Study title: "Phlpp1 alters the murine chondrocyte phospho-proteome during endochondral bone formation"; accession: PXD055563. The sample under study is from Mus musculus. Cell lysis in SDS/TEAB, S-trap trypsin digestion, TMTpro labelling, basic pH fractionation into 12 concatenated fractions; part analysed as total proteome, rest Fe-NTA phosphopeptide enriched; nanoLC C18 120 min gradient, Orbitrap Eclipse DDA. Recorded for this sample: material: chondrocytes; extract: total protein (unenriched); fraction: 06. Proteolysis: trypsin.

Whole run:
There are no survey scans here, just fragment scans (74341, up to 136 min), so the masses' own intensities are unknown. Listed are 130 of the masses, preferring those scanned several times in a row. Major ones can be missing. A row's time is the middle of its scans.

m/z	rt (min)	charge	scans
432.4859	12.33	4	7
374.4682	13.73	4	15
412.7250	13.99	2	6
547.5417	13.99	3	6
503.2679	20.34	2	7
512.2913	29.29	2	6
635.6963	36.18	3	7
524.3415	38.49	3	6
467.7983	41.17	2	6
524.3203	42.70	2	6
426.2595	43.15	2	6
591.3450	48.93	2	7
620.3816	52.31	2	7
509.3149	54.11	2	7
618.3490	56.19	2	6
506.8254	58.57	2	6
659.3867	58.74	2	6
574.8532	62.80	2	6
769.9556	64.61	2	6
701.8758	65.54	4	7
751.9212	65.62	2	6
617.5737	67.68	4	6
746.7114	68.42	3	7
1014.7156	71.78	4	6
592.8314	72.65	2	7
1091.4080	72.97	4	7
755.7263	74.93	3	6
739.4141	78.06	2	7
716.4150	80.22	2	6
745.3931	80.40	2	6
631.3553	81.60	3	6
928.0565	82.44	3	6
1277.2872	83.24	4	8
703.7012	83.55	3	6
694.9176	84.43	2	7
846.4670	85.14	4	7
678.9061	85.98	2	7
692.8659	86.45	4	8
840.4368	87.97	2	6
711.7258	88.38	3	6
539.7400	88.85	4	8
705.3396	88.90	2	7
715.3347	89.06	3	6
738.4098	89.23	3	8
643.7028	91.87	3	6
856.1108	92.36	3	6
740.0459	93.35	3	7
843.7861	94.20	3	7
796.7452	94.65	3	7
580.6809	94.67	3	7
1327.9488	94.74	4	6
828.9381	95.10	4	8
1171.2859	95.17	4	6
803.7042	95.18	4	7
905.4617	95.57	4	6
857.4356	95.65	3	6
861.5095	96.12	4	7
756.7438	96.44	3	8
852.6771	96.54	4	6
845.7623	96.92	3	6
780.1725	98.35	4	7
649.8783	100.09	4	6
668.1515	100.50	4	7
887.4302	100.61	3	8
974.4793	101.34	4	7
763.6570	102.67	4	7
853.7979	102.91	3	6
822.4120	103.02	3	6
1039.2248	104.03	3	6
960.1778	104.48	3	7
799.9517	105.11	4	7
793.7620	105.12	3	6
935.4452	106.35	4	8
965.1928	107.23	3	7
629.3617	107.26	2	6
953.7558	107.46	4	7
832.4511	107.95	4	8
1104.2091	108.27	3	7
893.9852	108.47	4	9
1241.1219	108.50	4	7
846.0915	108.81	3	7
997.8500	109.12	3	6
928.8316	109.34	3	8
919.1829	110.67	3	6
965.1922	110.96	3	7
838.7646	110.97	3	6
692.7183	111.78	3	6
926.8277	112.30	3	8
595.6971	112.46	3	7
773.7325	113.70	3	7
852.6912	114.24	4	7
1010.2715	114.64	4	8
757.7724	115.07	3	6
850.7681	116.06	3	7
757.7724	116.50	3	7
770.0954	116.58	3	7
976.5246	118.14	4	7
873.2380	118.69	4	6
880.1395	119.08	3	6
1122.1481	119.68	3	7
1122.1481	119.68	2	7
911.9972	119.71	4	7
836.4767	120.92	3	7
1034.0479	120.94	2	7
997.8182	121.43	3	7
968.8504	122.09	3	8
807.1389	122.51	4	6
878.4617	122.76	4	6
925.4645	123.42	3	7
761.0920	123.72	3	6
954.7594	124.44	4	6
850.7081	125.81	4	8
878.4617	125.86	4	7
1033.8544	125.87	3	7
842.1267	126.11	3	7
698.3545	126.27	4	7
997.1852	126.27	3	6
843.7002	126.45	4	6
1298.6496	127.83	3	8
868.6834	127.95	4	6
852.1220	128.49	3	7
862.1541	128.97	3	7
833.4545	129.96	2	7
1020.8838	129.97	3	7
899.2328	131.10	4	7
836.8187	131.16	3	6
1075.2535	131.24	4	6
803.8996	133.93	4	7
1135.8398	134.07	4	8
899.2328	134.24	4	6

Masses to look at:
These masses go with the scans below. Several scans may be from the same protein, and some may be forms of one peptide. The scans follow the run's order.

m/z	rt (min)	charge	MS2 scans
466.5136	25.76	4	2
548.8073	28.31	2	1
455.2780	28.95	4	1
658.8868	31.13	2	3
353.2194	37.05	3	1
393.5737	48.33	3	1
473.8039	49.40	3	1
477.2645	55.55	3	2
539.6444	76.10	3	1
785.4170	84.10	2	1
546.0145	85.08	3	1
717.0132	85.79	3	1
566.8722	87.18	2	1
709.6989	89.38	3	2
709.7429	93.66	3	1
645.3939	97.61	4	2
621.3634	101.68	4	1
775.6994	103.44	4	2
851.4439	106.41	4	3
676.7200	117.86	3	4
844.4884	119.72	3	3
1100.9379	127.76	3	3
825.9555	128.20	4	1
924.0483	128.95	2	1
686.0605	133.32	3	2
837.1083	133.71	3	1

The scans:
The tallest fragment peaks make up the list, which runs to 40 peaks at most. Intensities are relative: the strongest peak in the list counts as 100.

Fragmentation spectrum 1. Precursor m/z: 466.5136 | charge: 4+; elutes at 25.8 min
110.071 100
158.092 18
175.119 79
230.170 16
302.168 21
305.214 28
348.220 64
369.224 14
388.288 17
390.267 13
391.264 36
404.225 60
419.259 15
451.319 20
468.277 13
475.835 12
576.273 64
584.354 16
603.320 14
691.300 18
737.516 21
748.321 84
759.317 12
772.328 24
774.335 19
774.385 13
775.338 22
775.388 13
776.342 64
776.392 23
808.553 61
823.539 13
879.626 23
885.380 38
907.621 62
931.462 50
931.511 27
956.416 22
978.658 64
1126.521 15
Candidate: (tmtpro)-K(tmtpro)AVAHGDGDTQR
Reliability: secure
From: Fatty acid synthase (Fasn, P19096)
Assigned peaks: {"imm H": 110.071, "y7": 748.321, "y1": 175.119, "y5": 576.273, "b4": 978.658, "b3": 907.621, "b2": 808.553, "y3": 404.225, "y8": 885.380, "cleaved tag": 305.214, "a3": 879.626, "y9": 956.416, "b1": 737.516, "y1-NH3": 158.092, "y6": 691.300, "y11": 1126.521}

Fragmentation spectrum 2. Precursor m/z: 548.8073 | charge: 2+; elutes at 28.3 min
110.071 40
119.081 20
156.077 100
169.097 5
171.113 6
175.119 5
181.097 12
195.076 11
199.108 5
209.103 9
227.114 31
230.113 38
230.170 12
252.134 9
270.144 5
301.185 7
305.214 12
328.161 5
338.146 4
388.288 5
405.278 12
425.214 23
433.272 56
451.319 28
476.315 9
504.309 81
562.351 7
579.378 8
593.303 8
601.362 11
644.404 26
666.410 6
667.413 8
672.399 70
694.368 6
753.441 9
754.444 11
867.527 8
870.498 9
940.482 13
Candidate: (tmtpro)-QAPAPTAH
Reliability: secure
From: Fatty acid synthase (Fasn, P19096)
Assigned peaks: {"y1": 156.077, "b2": 504.309, "b4": 672.399, "b1": 433.272, "imm H": 110.071, "y2": 227.114, "a4": 644.404, "y4": 425.214, "PT-H2O internal": 181.097, "cleaved tag": 305.214, "a1": 405.278, "b3": 601.362, "APT-H2O internal": 252.134, "a2": 476.315, "b6": 870.498, "y2-H2O": 209.103, "y6": 593.303, "PT-CO internal": 171.113, "PT internal": 199.108, "APT internal": 270.144, "y3": 328.161, "AP internal": 169.097}

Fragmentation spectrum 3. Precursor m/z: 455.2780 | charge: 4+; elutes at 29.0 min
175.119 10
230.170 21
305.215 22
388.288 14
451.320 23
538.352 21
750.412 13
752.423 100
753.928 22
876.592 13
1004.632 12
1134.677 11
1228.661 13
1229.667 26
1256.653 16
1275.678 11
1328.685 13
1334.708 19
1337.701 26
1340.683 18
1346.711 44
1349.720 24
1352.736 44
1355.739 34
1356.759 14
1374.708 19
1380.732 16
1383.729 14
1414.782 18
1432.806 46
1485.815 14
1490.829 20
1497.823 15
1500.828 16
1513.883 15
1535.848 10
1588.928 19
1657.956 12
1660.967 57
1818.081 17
Candidate: (tmtpro)-RK(tmtpro)EEESK(tmtpro)
Reliability: probable
From: Nucleobindin-2 (Nucb2, P81117)
Assigned peaks: {"y1": 451.320, "cleaved tag": 305.215, "y2": 538.352, "precursor": 1818.081, "b2-NH3": 876.592, "b3-H2O": 1004.632, "b4-NH3": 1134.677}

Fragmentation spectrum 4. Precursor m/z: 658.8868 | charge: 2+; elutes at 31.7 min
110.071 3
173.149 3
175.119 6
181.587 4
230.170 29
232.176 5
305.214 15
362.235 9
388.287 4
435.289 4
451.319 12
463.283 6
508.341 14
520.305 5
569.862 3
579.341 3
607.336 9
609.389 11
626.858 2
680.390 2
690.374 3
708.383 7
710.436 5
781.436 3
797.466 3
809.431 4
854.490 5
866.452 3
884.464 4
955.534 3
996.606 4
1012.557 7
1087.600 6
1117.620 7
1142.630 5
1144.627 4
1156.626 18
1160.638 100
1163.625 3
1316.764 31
Candidate: (tmtpro)-GTGSTTGK(tmtpro)
Reliability: secure
From: Peptidyl-prolyl cis-trans isomerase D (Ppid, Q9CR16)
Assigned peaks: {"precursor": 1316.764, "cleaved tag": 305.214, "y2": 508.341, "y1": 451.319, "y3": 609.389, "b1": 362.235, "b4": 607.336, "b5": 708.383, "b2": 463.283, "y4": 710.436, "y6": 854.490, "b3": 520.305, "a2": 435.289, "b6": 809.431, "a6": 781.436, "b7": 866.452, "y7": 955.534, "b5-H2O": 690.374, "a4": 579.341, "y5": 797.466, "a5": 680.390}

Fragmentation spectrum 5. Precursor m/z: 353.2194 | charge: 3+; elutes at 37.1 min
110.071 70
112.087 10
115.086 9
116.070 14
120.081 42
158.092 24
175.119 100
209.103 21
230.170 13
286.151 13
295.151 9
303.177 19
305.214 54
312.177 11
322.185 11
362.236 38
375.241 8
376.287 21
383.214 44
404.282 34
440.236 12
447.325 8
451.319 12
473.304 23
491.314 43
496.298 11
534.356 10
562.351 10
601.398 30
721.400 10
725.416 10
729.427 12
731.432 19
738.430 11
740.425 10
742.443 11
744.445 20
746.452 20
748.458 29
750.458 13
Candidate: (tmtpro)-VSAIAHR
Reliability: secure
From: Glycerophosphodiester phosphodiesterase 1 (Gde1, Q9JL56)
Assigned peaks: {"y1": 175.119, "imm H": 110.071, "cleaved tag": 305.214, "y3": 383.214, "b2": 491.314, "b1": 404.282, "y1-NH3": 158.092, "b2-H2O": 473.304, "AH internal": 209.103, "a1": 376.287, "IAH internal": 322.185, "y4": 496.298, "y2": 312.177, "b3": 562.351, "imm R-NH3": 112.087, "a3": 534.356, "y2-NH3": 295.151}

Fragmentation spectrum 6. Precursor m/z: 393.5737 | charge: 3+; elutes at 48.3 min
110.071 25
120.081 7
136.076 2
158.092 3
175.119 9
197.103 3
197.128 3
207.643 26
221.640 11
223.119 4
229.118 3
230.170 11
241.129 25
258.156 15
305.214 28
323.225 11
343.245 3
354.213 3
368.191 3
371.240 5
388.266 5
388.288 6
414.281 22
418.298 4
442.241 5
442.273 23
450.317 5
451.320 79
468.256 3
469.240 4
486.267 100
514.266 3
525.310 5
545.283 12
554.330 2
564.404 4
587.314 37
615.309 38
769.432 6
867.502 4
Candidate: TRLDELK(tmtpro)
Reliability: secure
From: Nucleobindin-2 (Nucb2, P81117)
Assigned peaks: {"b4": 486.267, "y1": 451.320, "b5": 615.309, "a5": 587.314, "cleaved tag": 305.214, "b2-NH3": 241.129, "b2": 258.156, "b3": 371.240, "b4-NH3": 469.240, "y2": 564.404, "b4-H2O": 468.256, "a3": 343.245, "b3-NH3": 354.213, "LD internal": 229.118}

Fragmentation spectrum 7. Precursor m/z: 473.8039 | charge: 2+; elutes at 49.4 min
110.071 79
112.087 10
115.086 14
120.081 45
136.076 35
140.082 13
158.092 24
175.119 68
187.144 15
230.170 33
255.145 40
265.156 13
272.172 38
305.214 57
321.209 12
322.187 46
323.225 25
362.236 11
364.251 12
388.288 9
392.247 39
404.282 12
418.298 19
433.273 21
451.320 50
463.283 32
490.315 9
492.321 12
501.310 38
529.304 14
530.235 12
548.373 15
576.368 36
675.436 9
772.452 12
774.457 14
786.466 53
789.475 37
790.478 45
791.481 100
Candidate: unknown

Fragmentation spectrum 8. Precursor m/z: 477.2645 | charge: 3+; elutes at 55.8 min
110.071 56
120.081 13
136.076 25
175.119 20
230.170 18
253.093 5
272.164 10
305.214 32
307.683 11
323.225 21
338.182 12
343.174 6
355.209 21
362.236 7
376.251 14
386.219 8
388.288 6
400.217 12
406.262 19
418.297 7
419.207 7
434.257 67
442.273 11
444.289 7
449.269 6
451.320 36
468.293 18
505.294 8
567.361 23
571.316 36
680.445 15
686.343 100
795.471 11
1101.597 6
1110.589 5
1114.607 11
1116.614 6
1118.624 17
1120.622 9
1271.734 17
Candidate: (tmtpro)-EHDLVLPM(ox)R
Reliability: secure
From: Fatty acid synthase (Fasn, P19096)
Assigned peaks: {"b3": 686.343, "b1": 434.257, "imm H": 110.071, "b2": 571.316, "cleaved tag": 305.214, "y5-CH4SO": 567.361, "y3-CH4SO": 355.209, "y1": 175.119, "a1": 406.262, "y4-CH4SO": 468.293, "y6-CH4SO": 680.445, "b4++": 400.217, "y7-CH4SO": 795.471, "y3": 419.207, "HD internal": 253.093}

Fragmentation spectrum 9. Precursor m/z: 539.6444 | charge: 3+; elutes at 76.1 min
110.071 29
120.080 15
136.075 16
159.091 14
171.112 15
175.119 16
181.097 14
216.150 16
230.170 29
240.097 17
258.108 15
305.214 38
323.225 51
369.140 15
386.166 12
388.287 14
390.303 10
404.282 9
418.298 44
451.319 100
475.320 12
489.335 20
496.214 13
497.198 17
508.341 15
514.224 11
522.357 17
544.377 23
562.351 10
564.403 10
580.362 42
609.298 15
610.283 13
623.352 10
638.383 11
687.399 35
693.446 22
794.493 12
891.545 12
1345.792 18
Candidate: QQEQLVPTLEK(tmtpro)
Reliability: secure
From: Fatty acid synthase (Fasn, P19096)
Assigned peaks: {"y1": 451.319, "y2": 580.362, "cleaved tag": 305.214, "y3": 693.446, "b4-NH3": 497.198, "b2-NH3": 240.097, "b5-H2O": 609.298, "b3-NH3": 369.140, "b5-NH3": 610.283, "b4-H2O": 496.214, "b3": 386.166, "y5": 891.545, "y4": 794.493, "b4": 514.224, "y2-H2O": 562.351}

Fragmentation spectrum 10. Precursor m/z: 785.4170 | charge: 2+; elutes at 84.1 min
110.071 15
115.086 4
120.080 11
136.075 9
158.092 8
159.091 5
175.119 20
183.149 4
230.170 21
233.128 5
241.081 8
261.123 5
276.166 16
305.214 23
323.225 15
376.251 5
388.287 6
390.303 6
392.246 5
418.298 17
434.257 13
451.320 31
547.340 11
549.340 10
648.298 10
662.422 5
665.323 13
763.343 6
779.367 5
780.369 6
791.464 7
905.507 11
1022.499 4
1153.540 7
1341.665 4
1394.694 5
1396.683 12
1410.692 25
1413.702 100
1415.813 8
Candidate: (tmtpro)-LMIENPYETR
Reliability: secure
From: Protein unc-119 homolog B (Unc119b, Q8C4B4)
Assigned peaks: {"cleaved tag": 305.214, "y1": 175.119, "b1": 418.298, "y2": 276.166, "y5": 665.323, "b5": 905.507, "b2": 549.340, "y5-NH3": 648.298, "imm Y": 136.075, "y1-NH3": 158.092, "b4": 791.464, "a1": 390.303, "b3": 662.422, "y6": 779.367}

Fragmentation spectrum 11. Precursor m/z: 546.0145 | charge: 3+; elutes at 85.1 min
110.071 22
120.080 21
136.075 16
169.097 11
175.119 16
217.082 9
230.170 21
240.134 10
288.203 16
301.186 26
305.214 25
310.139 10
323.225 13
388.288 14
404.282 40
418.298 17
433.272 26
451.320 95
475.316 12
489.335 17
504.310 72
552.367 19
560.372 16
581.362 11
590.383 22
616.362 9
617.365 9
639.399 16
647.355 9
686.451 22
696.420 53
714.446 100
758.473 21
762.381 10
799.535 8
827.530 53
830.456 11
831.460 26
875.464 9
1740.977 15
Candidate: (tmtpro)-QAPLLIGSTK(tmtpro)
Reliability: secure
From: Fatty acid synthase (Fasn, P19096)
Assigned peaks: {"b4": 714.446, "y1": 451.320, "b2": 504.310, "b5": 827.530, "y4": 696.420, "b1": 433.272, "cleaved tag": 305.214, "a4": 686.451, "y2": 552.367, "y3": 639.399, "PLLIGS internal": 581.362, "AP internal": 169.097, "a5": 799.535}

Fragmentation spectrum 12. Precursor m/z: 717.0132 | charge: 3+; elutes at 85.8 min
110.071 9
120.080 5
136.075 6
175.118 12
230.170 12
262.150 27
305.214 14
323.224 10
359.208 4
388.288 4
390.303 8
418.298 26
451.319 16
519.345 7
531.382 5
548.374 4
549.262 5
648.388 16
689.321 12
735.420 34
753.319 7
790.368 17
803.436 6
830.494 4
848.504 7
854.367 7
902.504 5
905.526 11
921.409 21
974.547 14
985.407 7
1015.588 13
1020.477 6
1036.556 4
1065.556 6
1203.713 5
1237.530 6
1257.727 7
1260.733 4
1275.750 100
Candidate: (tmtpro)-ITESIGC(cam)VMTGM(ox)TADSR
Reliability: secure
From: Proteasome subunit alpha type-6 (Psma6, Q9QUM9)
Assigned peaks: {"b4": 735.420, "y2": 262.150, "b1": 418.298, "y9-CH4SO": 921.409, "y8-CH4SO": 790.368, "b3": 648.388, "cleaved tag": 305.214, "y7-CH4SO": 689.321, "y1": 175.118, "b6": 905.526, "a1": 390.303, "y8": 854.367, "b2": 519.345, "y9": 985.407, "b5": 848.504, "y7": 753.319, "y12-CH4SO": 1237.530, "y10-CH4SO": 1020.477, "b7": 1065.556, "y5": 549.262, "b5-H2O": 830.494}

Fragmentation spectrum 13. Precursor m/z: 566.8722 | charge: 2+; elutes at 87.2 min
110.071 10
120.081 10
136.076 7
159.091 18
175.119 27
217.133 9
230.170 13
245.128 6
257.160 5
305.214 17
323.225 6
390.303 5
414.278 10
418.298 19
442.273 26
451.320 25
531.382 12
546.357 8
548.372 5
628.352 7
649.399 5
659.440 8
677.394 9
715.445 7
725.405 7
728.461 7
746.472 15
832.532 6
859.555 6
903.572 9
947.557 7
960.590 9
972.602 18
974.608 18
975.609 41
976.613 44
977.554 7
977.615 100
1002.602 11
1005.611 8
Candidate: (tmtpro)-LIQSIVR
Reliability: secure
From: Paired amphipathic helix protein Sin3a (Sin3a, Q60520)
Assigned peaks: {"y1": 175.119, "b1": 418.298, "cleaved tag": 305.214, "b4": 746.472, "b2": 531.382, "b3": 659.440, "y6": 715.445, "b4-H2O": 728.461, "b5": 859.555, "y2-NH3": 257.160, "a1": 390.303}

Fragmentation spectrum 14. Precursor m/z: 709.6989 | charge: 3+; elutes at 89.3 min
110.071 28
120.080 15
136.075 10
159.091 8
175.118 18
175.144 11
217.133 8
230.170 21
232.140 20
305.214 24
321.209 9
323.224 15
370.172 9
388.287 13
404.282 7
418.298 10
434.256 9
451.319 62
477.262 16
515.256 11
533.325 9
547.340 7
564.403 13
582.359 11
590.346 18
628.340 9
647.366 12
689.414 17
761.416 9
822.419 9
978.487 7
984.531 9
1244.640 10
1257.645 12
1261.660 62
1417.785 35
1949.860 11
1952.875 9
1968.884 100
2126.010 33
Candidate: (tmtpro)-GDLVC(cam)EVDLGHLAPDGR
Reliability: secure
From: Prostaglandin reductase-3 (Ptgr3, Q8BGC4)
Assigned peaks: {"imm H": 110.071, "cleaved tag": 305.214, "y2": 232.140, "b3": 590.346, "y1": 175.118, "b4": 689.414, "b2": 477.262, "y5": 515.256, "y6": 628.340, "y8": 822.419, "b6": 978.487}

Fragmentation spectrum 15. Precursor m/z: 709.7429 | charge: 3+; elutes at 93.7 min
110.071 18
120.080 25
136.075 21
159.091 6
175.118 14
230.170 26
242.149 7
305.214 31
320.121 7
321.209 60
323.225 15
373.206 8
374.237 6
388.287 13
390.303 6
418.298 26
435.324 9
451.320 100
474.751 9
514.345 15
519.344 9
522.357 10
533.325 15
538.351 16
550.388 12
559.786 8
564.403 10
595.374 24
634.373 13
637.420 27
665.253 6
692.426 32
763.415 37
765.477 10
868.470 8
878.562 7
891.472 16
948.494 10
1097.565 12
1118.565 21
Candidate: (tmtpro)-IDTEQGTSILQSVK(tmtpro)
Reliability: secure
From: Protein FAM185A (Fam185a, Q7TPD2)
Assigned peaks: {"y1": 451.320, "b4": 763.415, "cleaved tag": 305.214, "y3": 637.420, "b1": 418.298, "b8-H2O": 1118.565, "b5": 891.472, "b2": 533.325, "b3": 634.373, "y2": 550.388, "b6": 948.494, "y4": 765.477, "y5": 878.562, "LQ internal": 242.149, "y4-H2O++": 374.237, "a1": 390.303}

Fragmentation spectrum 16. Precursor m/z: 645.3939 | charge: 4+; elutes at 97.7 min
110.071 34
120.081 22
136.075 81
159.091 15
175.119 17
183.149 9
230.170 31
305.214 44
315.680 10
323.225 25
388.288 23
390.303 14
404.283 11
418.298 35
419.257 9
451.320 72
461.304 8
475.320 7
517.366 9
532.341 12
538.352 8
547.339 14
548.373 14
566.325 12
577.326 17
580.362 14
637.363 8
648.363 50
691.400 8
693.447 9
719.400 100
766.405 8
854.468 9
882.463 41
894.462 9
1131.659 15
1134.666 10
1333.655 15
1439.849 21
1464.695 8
Candidate: (tmtpro)-NFAEQLK(tmtpro)PLVHLEK(tmtpro)
Reliability: secure
From: Mediator of RNA polymerase II transcription subunit 18 (Med18, Q9CZ82)
Assigned peaks: {"y1": 451.320, "cleaved tag": 305.214, "imm H": 110.071, "imm F": 120.081, "b7": 1439.849, "y2": 580.362, "b2": 566.325, "y3": 693.447, "b5": 894.462, "b1": 419.257, "b3": 637.363, "b4": 766.405}

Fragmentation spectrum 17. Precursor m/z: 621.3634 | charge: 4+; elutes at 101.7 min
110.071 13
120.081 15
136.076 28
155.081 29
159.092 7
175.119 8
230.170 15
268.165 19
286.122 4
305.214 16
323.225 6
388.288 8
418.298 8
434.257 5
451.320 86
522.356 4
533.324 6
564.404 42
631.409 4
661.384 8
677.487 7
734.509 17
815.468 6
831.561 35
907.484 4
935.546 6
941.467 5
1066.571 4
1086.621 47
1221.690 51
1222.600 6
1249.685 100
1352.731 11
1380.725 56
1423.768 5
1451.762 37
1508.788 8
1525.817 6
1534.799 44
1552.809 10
Candidate: (tmtpro)-ARPGEITGYMATVPGLLK(tmtpro)
Reliability: secure
From: Myeloid-associated differentiation marker (Myadm, O35682)
Assigned peaks: {"b9": 1249.685, "y1": 451.320, "b10": 1380.725, "a9": 1221.690, "b8": 1086.621, "b12-H2O": 1534.799, "y2": 564.404, "b11": 1451.762, "y5": 831.561, "PG internal": 155.081, "imm Y": 136.076, "PGL internal": 268.165, "y4": 734.509, "cleaved tag": 305.214, "a10": 1352.731, "b12": 1552.809, "y3": 677.487, "b5": 815.468, "a11": 1423.768}

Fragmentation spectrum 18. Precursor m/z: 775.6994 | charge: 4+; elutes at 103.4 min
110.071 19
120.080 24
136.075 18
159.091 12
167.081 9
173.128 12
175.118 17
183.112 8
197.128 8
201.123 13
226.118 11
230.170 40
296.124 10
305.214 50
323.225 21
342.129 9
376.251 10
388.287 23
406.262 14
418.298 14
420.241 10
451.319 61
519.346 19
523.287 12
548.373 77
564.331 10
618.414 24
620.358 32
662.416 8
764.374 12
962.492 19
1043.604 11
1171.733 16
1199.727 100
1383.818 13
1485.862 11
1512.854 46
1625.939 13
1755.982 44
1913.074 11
Candidate: (tmtpro)-SIDFK(tmtpro)PSEIEVGVVTVENPK(tmtpro)
Reliability: probable
From: Proteasome subunit alpha type-6 (Psma6, Q9QUM9)
Assigned peaks: {"b5": 1199.727, "y2": 548.373, "y1": 451.319, "cleaved tag": 305.214, "b8": 1512.854, "b3": 620.358, "imm F": 120.080, "a5": 1171.733, "b9": 1625.939, "VT internal": 201.123, "b7": 1383.818, "VT-CO internal": 173.128, "y3": 662.416, "VT-H2O internal": 183.112}

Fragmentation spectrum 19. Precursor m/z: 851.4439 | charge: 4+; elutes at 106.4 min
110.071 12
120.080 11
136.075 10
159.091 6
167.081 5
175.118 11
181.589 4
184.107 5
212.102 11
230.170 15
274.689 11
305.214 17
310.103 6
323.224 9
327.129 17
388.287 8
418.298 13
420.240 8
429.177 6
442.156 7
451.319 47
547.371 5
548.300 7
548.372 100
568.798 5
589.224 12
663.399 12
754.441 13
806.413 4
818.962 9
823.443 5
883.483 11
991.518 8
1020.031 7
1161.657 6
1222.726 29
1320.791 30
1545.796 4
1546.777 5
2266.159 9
Candidate: (tmtpro)-DQLK(tmtpro)EVWEETDGLDPNDFDPK(tmtpro)
Reliability: secure
From: Nucleobindin-2 (Nucb2, P81117)
Assigned peaks: {"y2": 548.372, "y1": 451.319, "b5": 1222.726, "DPN internal": 327.129, "cleaved tag": 305.214, "b7++": 754.441, "PNDFD internal": 589.224, "y3": 663.399, "imm F": 120.080, "y2++": 274.689, "PN internal": 212.102, "b9++": 883.483, "b8++": 818.962, "b1": 420.240, "b11++": 991.518, "b12++": 1020.031, "DPND internal": 442.156, "b2": 548.300, "imm W": 159.091, "PN-CO internal": 184.107, "y7++": 568.798}

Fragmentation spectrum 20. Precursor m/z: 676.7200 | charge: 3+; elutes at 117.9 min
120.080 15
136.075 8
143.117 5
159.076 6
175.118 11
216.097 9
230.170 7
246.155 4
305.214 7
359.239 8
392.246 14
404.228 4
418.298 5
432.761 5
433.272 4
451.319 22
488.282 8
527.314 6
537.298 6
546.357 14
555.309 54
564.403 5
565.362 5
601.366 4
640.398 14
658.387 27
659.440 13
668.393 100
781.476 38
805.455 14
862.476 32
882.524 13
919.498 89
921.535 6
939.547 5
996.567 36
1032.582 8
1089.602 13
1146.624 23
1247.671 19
Candidate: (tmtpro)-SYIITGGLGGFGLELAR
Reliability: secure
From: Fatty acid synthase (Fasn, P19096)
Assigned peaks: {"b3": 668.393, "y9": 919.498, "b2": 555.309, "b4": 781.476, "b7": 996.567, "y8": 862.476, "y6": 658.387, "y12": 1146.624, "y13": 1247.671, "imm F": 120.080, "a3": 640.398, "y7": 805.455, "b1": 392.246, "b5": 882.524, "y11": 1089.602, "y1": 175.118, "TGG internal": 216.097, "y10": 1032.582, "y4": 488.282, "imm Y": 136.075, "y3": 359.239, "cleaved tag": 305.214, "a2": 527.314, "b2-H2O": 537.298, "TG internal": 159.076, "b6-H2O": 921.535, "b6": 939.547, "y2": 246.155, "y5": 601.366}

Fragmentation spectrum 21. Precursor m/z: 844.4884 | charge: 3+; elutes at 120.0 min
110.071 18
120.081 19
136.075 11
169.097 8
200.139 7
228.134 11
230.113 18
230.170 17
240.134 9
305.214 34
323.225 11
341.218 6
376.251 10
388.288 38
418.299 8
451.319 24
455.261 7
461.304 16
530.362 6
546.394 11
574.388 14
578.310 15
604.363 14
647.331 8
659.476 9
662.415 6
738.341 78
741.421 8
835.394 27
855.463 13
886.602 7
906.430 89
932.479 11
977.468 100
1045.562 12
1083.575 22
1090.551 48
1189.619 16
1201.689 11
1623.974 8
Candidate: (tmtpro)-SGEC(cam)PAALVGGINLLLK(tmtpro)PN
Reliability: secure
From: Fatty acid synthase (Fasn, P19096)
Assigned peaks: {"b7": 977.468, "b6": 906.430, "b4": 738.341, "b8": 1090.551, "cleaved tag": 305.214, "b5": 835.394, "y2": 230.113, "b9": 1189.619, "b3": 578.310, "IN internal": 228.134, "LK(tmtpro) internal": 546.394, "PAA internal": 240.134, "LLK(tmtpro) internal": 659.476, "PA internal": 169.097, "IN-CO internal": 200.139, "y3": 662.415, "K(tmtpro)P internal": 530.362, "INL internal": 341.218}

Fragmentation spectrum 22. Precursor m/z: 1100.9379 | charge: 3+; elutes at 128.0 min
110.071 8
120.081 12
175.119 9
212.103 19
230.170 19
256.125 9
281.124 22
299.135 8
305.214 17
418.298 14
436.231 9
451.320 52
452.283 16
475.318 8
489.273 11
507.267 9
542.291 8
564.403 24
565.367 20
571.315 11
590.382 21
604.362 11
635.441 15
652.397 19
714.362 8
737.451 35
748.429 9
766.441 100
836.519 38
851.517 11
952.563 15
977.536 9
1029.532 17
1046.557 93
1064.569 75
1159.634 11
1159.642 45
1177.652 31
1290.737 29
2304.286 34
Candidate: (tmtpro)-FISNPNSIILAVTAANTDMATSEALK(tmtpro)
Reliability: secure
From: Dynamin-1-like protein (Dnm1l, Q8K1M6)
Assigned peaks: {"b4": 766.441, "b7-H2O": 1046.557, "b7": 1064.569, "y1": 451.320, "b8-H2O": 1159.642, "b8": 1177.652, "b9": 1290.737, "y2": 564.403, "SNP-H2O internal": 281.124, "b2": 565.367, "b3": 652.397, "NP internal": 212.103, "cleaved tag": 305.214, "b1": 452.283, "y6": 952.563, "y3": 635.441, "imm F": 120.081, "y5": 851.517, "b4-H2O": 748.429, "b6": 977.536, "SNP internal": 299.135}

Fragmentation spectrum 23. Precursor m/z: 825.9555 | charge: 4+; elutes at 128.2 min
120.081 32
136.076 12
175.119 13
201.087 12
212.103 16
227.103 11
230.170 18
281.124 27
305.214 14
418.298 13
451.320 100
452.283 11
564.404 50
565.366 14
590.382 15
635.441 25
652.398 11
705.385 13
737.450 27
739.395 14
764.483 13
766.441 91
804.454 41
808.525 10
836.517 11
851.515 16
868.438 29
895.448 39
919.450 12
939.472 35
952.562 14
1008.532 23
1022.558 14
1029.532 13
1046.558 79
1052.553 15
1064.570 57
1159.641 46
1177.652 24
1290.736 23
The same neutral mass as scan 22, at another charge and at about the same time. Shared peaks include that scan's b7, b8, b9, y1, y2, y3, y5 and y6.
Candidate: (tmtpro)-FISNPNSIILAVTAANTDMATSEALK(tmtpro)
Reliability: secure
From: Dynamin-1-like protein (Dnm1l, Q8K1M6)
Assigned peaks: {"y1": 451.320, "b4": 766.441, "b7-H2O": 1046.558, "b7": 1064.570, "y2": 564.404, "b8-H2O": 1159.641, "imm F": 120.081, "y3": 635.441, "b8": 1177.652, "b9": 1290.736, "y5": 851.515, "NP internal": 212.103, "b2": 565.366, "cleaved tag": 305.214, "y6": 952.562, "y4": 764.483, "EA internal": 201.087, "b3": 652.398, "b1": 452.283}

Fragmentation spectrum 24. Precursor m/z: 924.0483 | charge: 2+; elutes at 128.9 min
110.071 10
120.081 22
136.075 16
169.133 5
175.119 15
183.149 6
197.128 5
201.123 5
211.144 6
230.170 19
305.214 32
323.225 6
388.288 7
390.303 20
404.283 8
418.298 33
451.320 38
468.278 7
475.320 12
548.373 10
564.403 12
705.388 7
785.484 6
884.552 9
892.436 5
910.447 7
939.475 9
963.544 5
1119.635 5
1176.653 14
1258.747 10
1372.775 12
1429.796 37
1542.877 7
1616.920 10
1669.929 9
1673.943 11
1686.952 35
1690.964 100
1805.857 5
Candidate: (tmtpro)-LGPVGGVFNLAMVLR
Reliability: secure
From: Fatty acid synthase (Fasn, P19096)
Assigned peaks: {"y14": 1429.796, "b1": 418.298, "cleaved tag": 305.214, "imm F": 120.081, "a1": 390.303, "y1": 175.119, "y11": 1176.653, "y13": 1372.775, "b2": 475.320, "b10": 1258.747, "b7": 884.552, "b13-NH3": 1542.877, "b6": 785.484, "y8": 963.544, "y10": 1119.635}

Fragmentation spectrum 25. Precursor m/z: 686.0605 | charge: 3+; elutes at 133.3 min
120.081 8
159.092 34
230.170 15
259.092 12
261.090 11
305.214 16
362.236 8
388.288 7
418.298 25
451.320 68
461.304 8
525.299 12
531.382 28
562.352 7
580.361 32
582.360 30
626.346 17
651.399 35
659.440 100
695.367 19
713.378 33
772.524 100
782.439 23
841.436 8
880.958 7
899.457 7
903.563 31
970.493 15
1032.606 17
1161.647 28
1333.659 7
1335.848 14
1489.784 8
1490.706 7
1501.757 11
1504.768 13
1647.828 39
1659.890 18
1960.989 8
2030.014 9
Candidate: (tmtpro)-LIQLMEEIMAEK(tmtpro)
Reliability: secure
From: Probable ATP-dependent RNA helicase DDX17 (Ddx17, Q501J6)
Assigned peaks: {"b4": 772.524, "b3": 659.440, "y1": 451.320, "y3": 651.399, "y2": 580.361, "b5": 903.563, "b7": 1161.647, "b2": 531.382, "b1": 418.298, "y4": 782.439, "b6": 1032.606, "cleaved tag": 305.214, "EE internal": 259.092, "ME internal": 261.090, "y2-H2O": 562.352}

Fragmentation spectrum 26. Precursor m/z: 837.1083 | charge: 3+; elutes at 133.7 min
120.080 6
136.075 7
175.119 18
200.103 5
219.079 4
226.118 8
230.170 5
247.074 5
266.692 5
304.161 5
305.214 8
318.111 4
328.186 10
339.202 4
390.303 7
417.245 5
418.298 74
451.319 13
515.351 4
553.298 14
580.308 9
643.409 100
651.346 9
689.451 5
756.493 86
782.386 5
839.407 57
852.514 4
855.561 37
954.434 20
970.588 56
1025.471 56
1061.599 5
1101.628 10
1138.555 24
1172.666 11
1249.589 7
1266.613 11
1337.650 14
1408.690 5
Candidate: (tmtpro)-LPQLVDMAAQIADGMAYIER
Reliability: secure
From: Tyrosine-protein kinase Yes (Yes1, Q04736)
Assigned peaks: {"b3": 643.409, "b4": 756.493, "b1": 418.298, "y7": 839.407, "y9": 1025.471, "b6": 970.588, "b5": 855.561, "y10": 1138.555, "y8": 954.434, "y1": 175.119, "PQLVD internal": 553.298, "y12": 1337.650, "b8": 1172.666, "y11": 1266.613, "LVD internal": 328.186, "b7": 1101.628, "y4": 580.308, "y5": 651.346, "PQ internal": 226.118, "cleaved tag": 305.214, "y11-NH3": 1249.589, "a1": 390.303, "imm Y": 136.075, "DM internal": 247.074, "y13": 1408.690, "y2": 304.161, "y6": 782.386, "AQ internal": 200.103, "y3": 417.245, "b2": 515.351, "PQL internal": 339.202, "DMA internal": 318.111, "DM-CO internal": 219.079}

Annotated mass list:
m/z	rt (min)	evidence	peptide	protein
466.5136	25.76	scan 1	(tmtpro)-K(tmtpro)AVAHGDGDTQR	Fasn
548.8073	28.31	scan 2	(tmtpro)-QAPAPTAH	Fasn
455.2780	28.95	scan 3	(tmtpro)-RK(tmtpro)EEESK(tmtpro)	Nucb2
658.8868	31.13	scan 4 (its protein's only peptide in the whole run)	(tmtpro)-GTGSTTGK(tmtpro)	Ppid (rests on one peptide)
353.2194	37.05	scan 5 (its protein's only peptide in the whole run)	(tmtpro)-VSAIAHR	Gde1 (rests on one peptide)
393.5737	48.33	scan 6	TRLDELK(tmtpro)	Nucb2
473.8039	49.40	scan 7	unlabelled	-
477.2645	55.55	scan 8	(tmtpro)-EHDLVLPM(ox)R	Fasn
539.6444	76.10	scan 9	QQEQLVPTLEK(tmtpro)	Fasn
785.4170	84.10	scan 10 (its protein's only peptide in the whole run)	(tmtpro)-LMIENPYETR	Unc119b (rests on one peptide)
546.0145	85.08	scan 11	(tmtpro)-QAPLLIGSTK(tmtpro)	Fasn
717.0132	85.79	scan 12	(tmtpro)-ITESIGC(cam)VMTGM(ox)TADSR	Psma6
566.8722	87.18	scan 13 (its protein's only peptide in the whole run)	(tmtpro)-LIQSIVR	Sin3a (rests on one peptide)
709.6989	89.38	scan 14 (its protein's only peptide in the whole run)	(tmtpro)-GDLVC(cam)EVDLGHLAPDGR	Ptgr3 (rests on one peptide)
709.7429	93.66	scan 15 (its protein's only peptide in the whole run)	(tmtpro)-IDTEQGTSILQSVK(tmtpro)	Fam185a (rests on one peptide)
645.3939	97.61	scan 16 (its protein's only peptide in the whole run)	(tmtpro)-NFAEQLK(tmtpro)PLVHLEK(tmtpro)	Med18 (rests on one peptide)
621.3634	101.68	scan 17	(tmtpro)-ARPGEITGYMATVPGLLK(tmtpro)	Myadm
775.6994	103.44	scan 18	(tmtpro)-SIDFK(tmtpro)PSEIEVGVVTVENPK(tmtpro)	Psma6
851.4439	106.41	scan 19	(tmtpro)-DQLK(tmtpro)EVWEETDGLDPNDFDPK(tmtpro)	Nucb2
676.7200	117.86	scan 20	(tmtpro)-SYIITGGLGGFGLELAR	Fasn
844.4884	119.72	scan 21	(tmtpro)-SGEC(cam)PAALVGGINLLLK(tmtpro)PN	Fasn
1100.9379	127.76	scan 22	(tmtpro)-FISNPNSIILAVTAANTDMATSEALK(tmtpro)	Dnm1l
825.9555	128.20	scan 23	(tmtpro)-FISNPNSIILAVTAANTDMATSEALK(tmtpro)	Dnm1l
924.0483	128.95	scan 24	(tmtpro)-LGPVGGVFNLAMVLR	Fasn
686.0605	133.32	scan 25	(tmtpro)-LIQLMEEIMAEK(tmtpro)	Ddx17
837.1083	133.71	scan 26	(tmtpro)-LPQLVDMAAQIADGMAYIER	Yes1

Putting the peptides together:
- Scans 1, 2, 8, 9, 11, 20, 21 and 24: 8 peptides of Fatty acid synthase (Fasn, P19096). These scans cover residues 177-195, 317-326, 410-417, 1107-1117, 1879-1895, 1955-1969, 2108-2119 and 2163-2171 of its 2504 residues.
- Scans 3, 6 and 19: 3 peptides of Nucleobindin-2 (Nucb2, P81117). These scans cover residues 101-107, 200-206 and 227-247 of its 420 residues.
- Scans 12 and 18: 2 peptides of Proteasome subunit alpha type-6 (Psma6, Q9QUM9). These scans cover residues 72-88 and 207-226 of its 246 residues.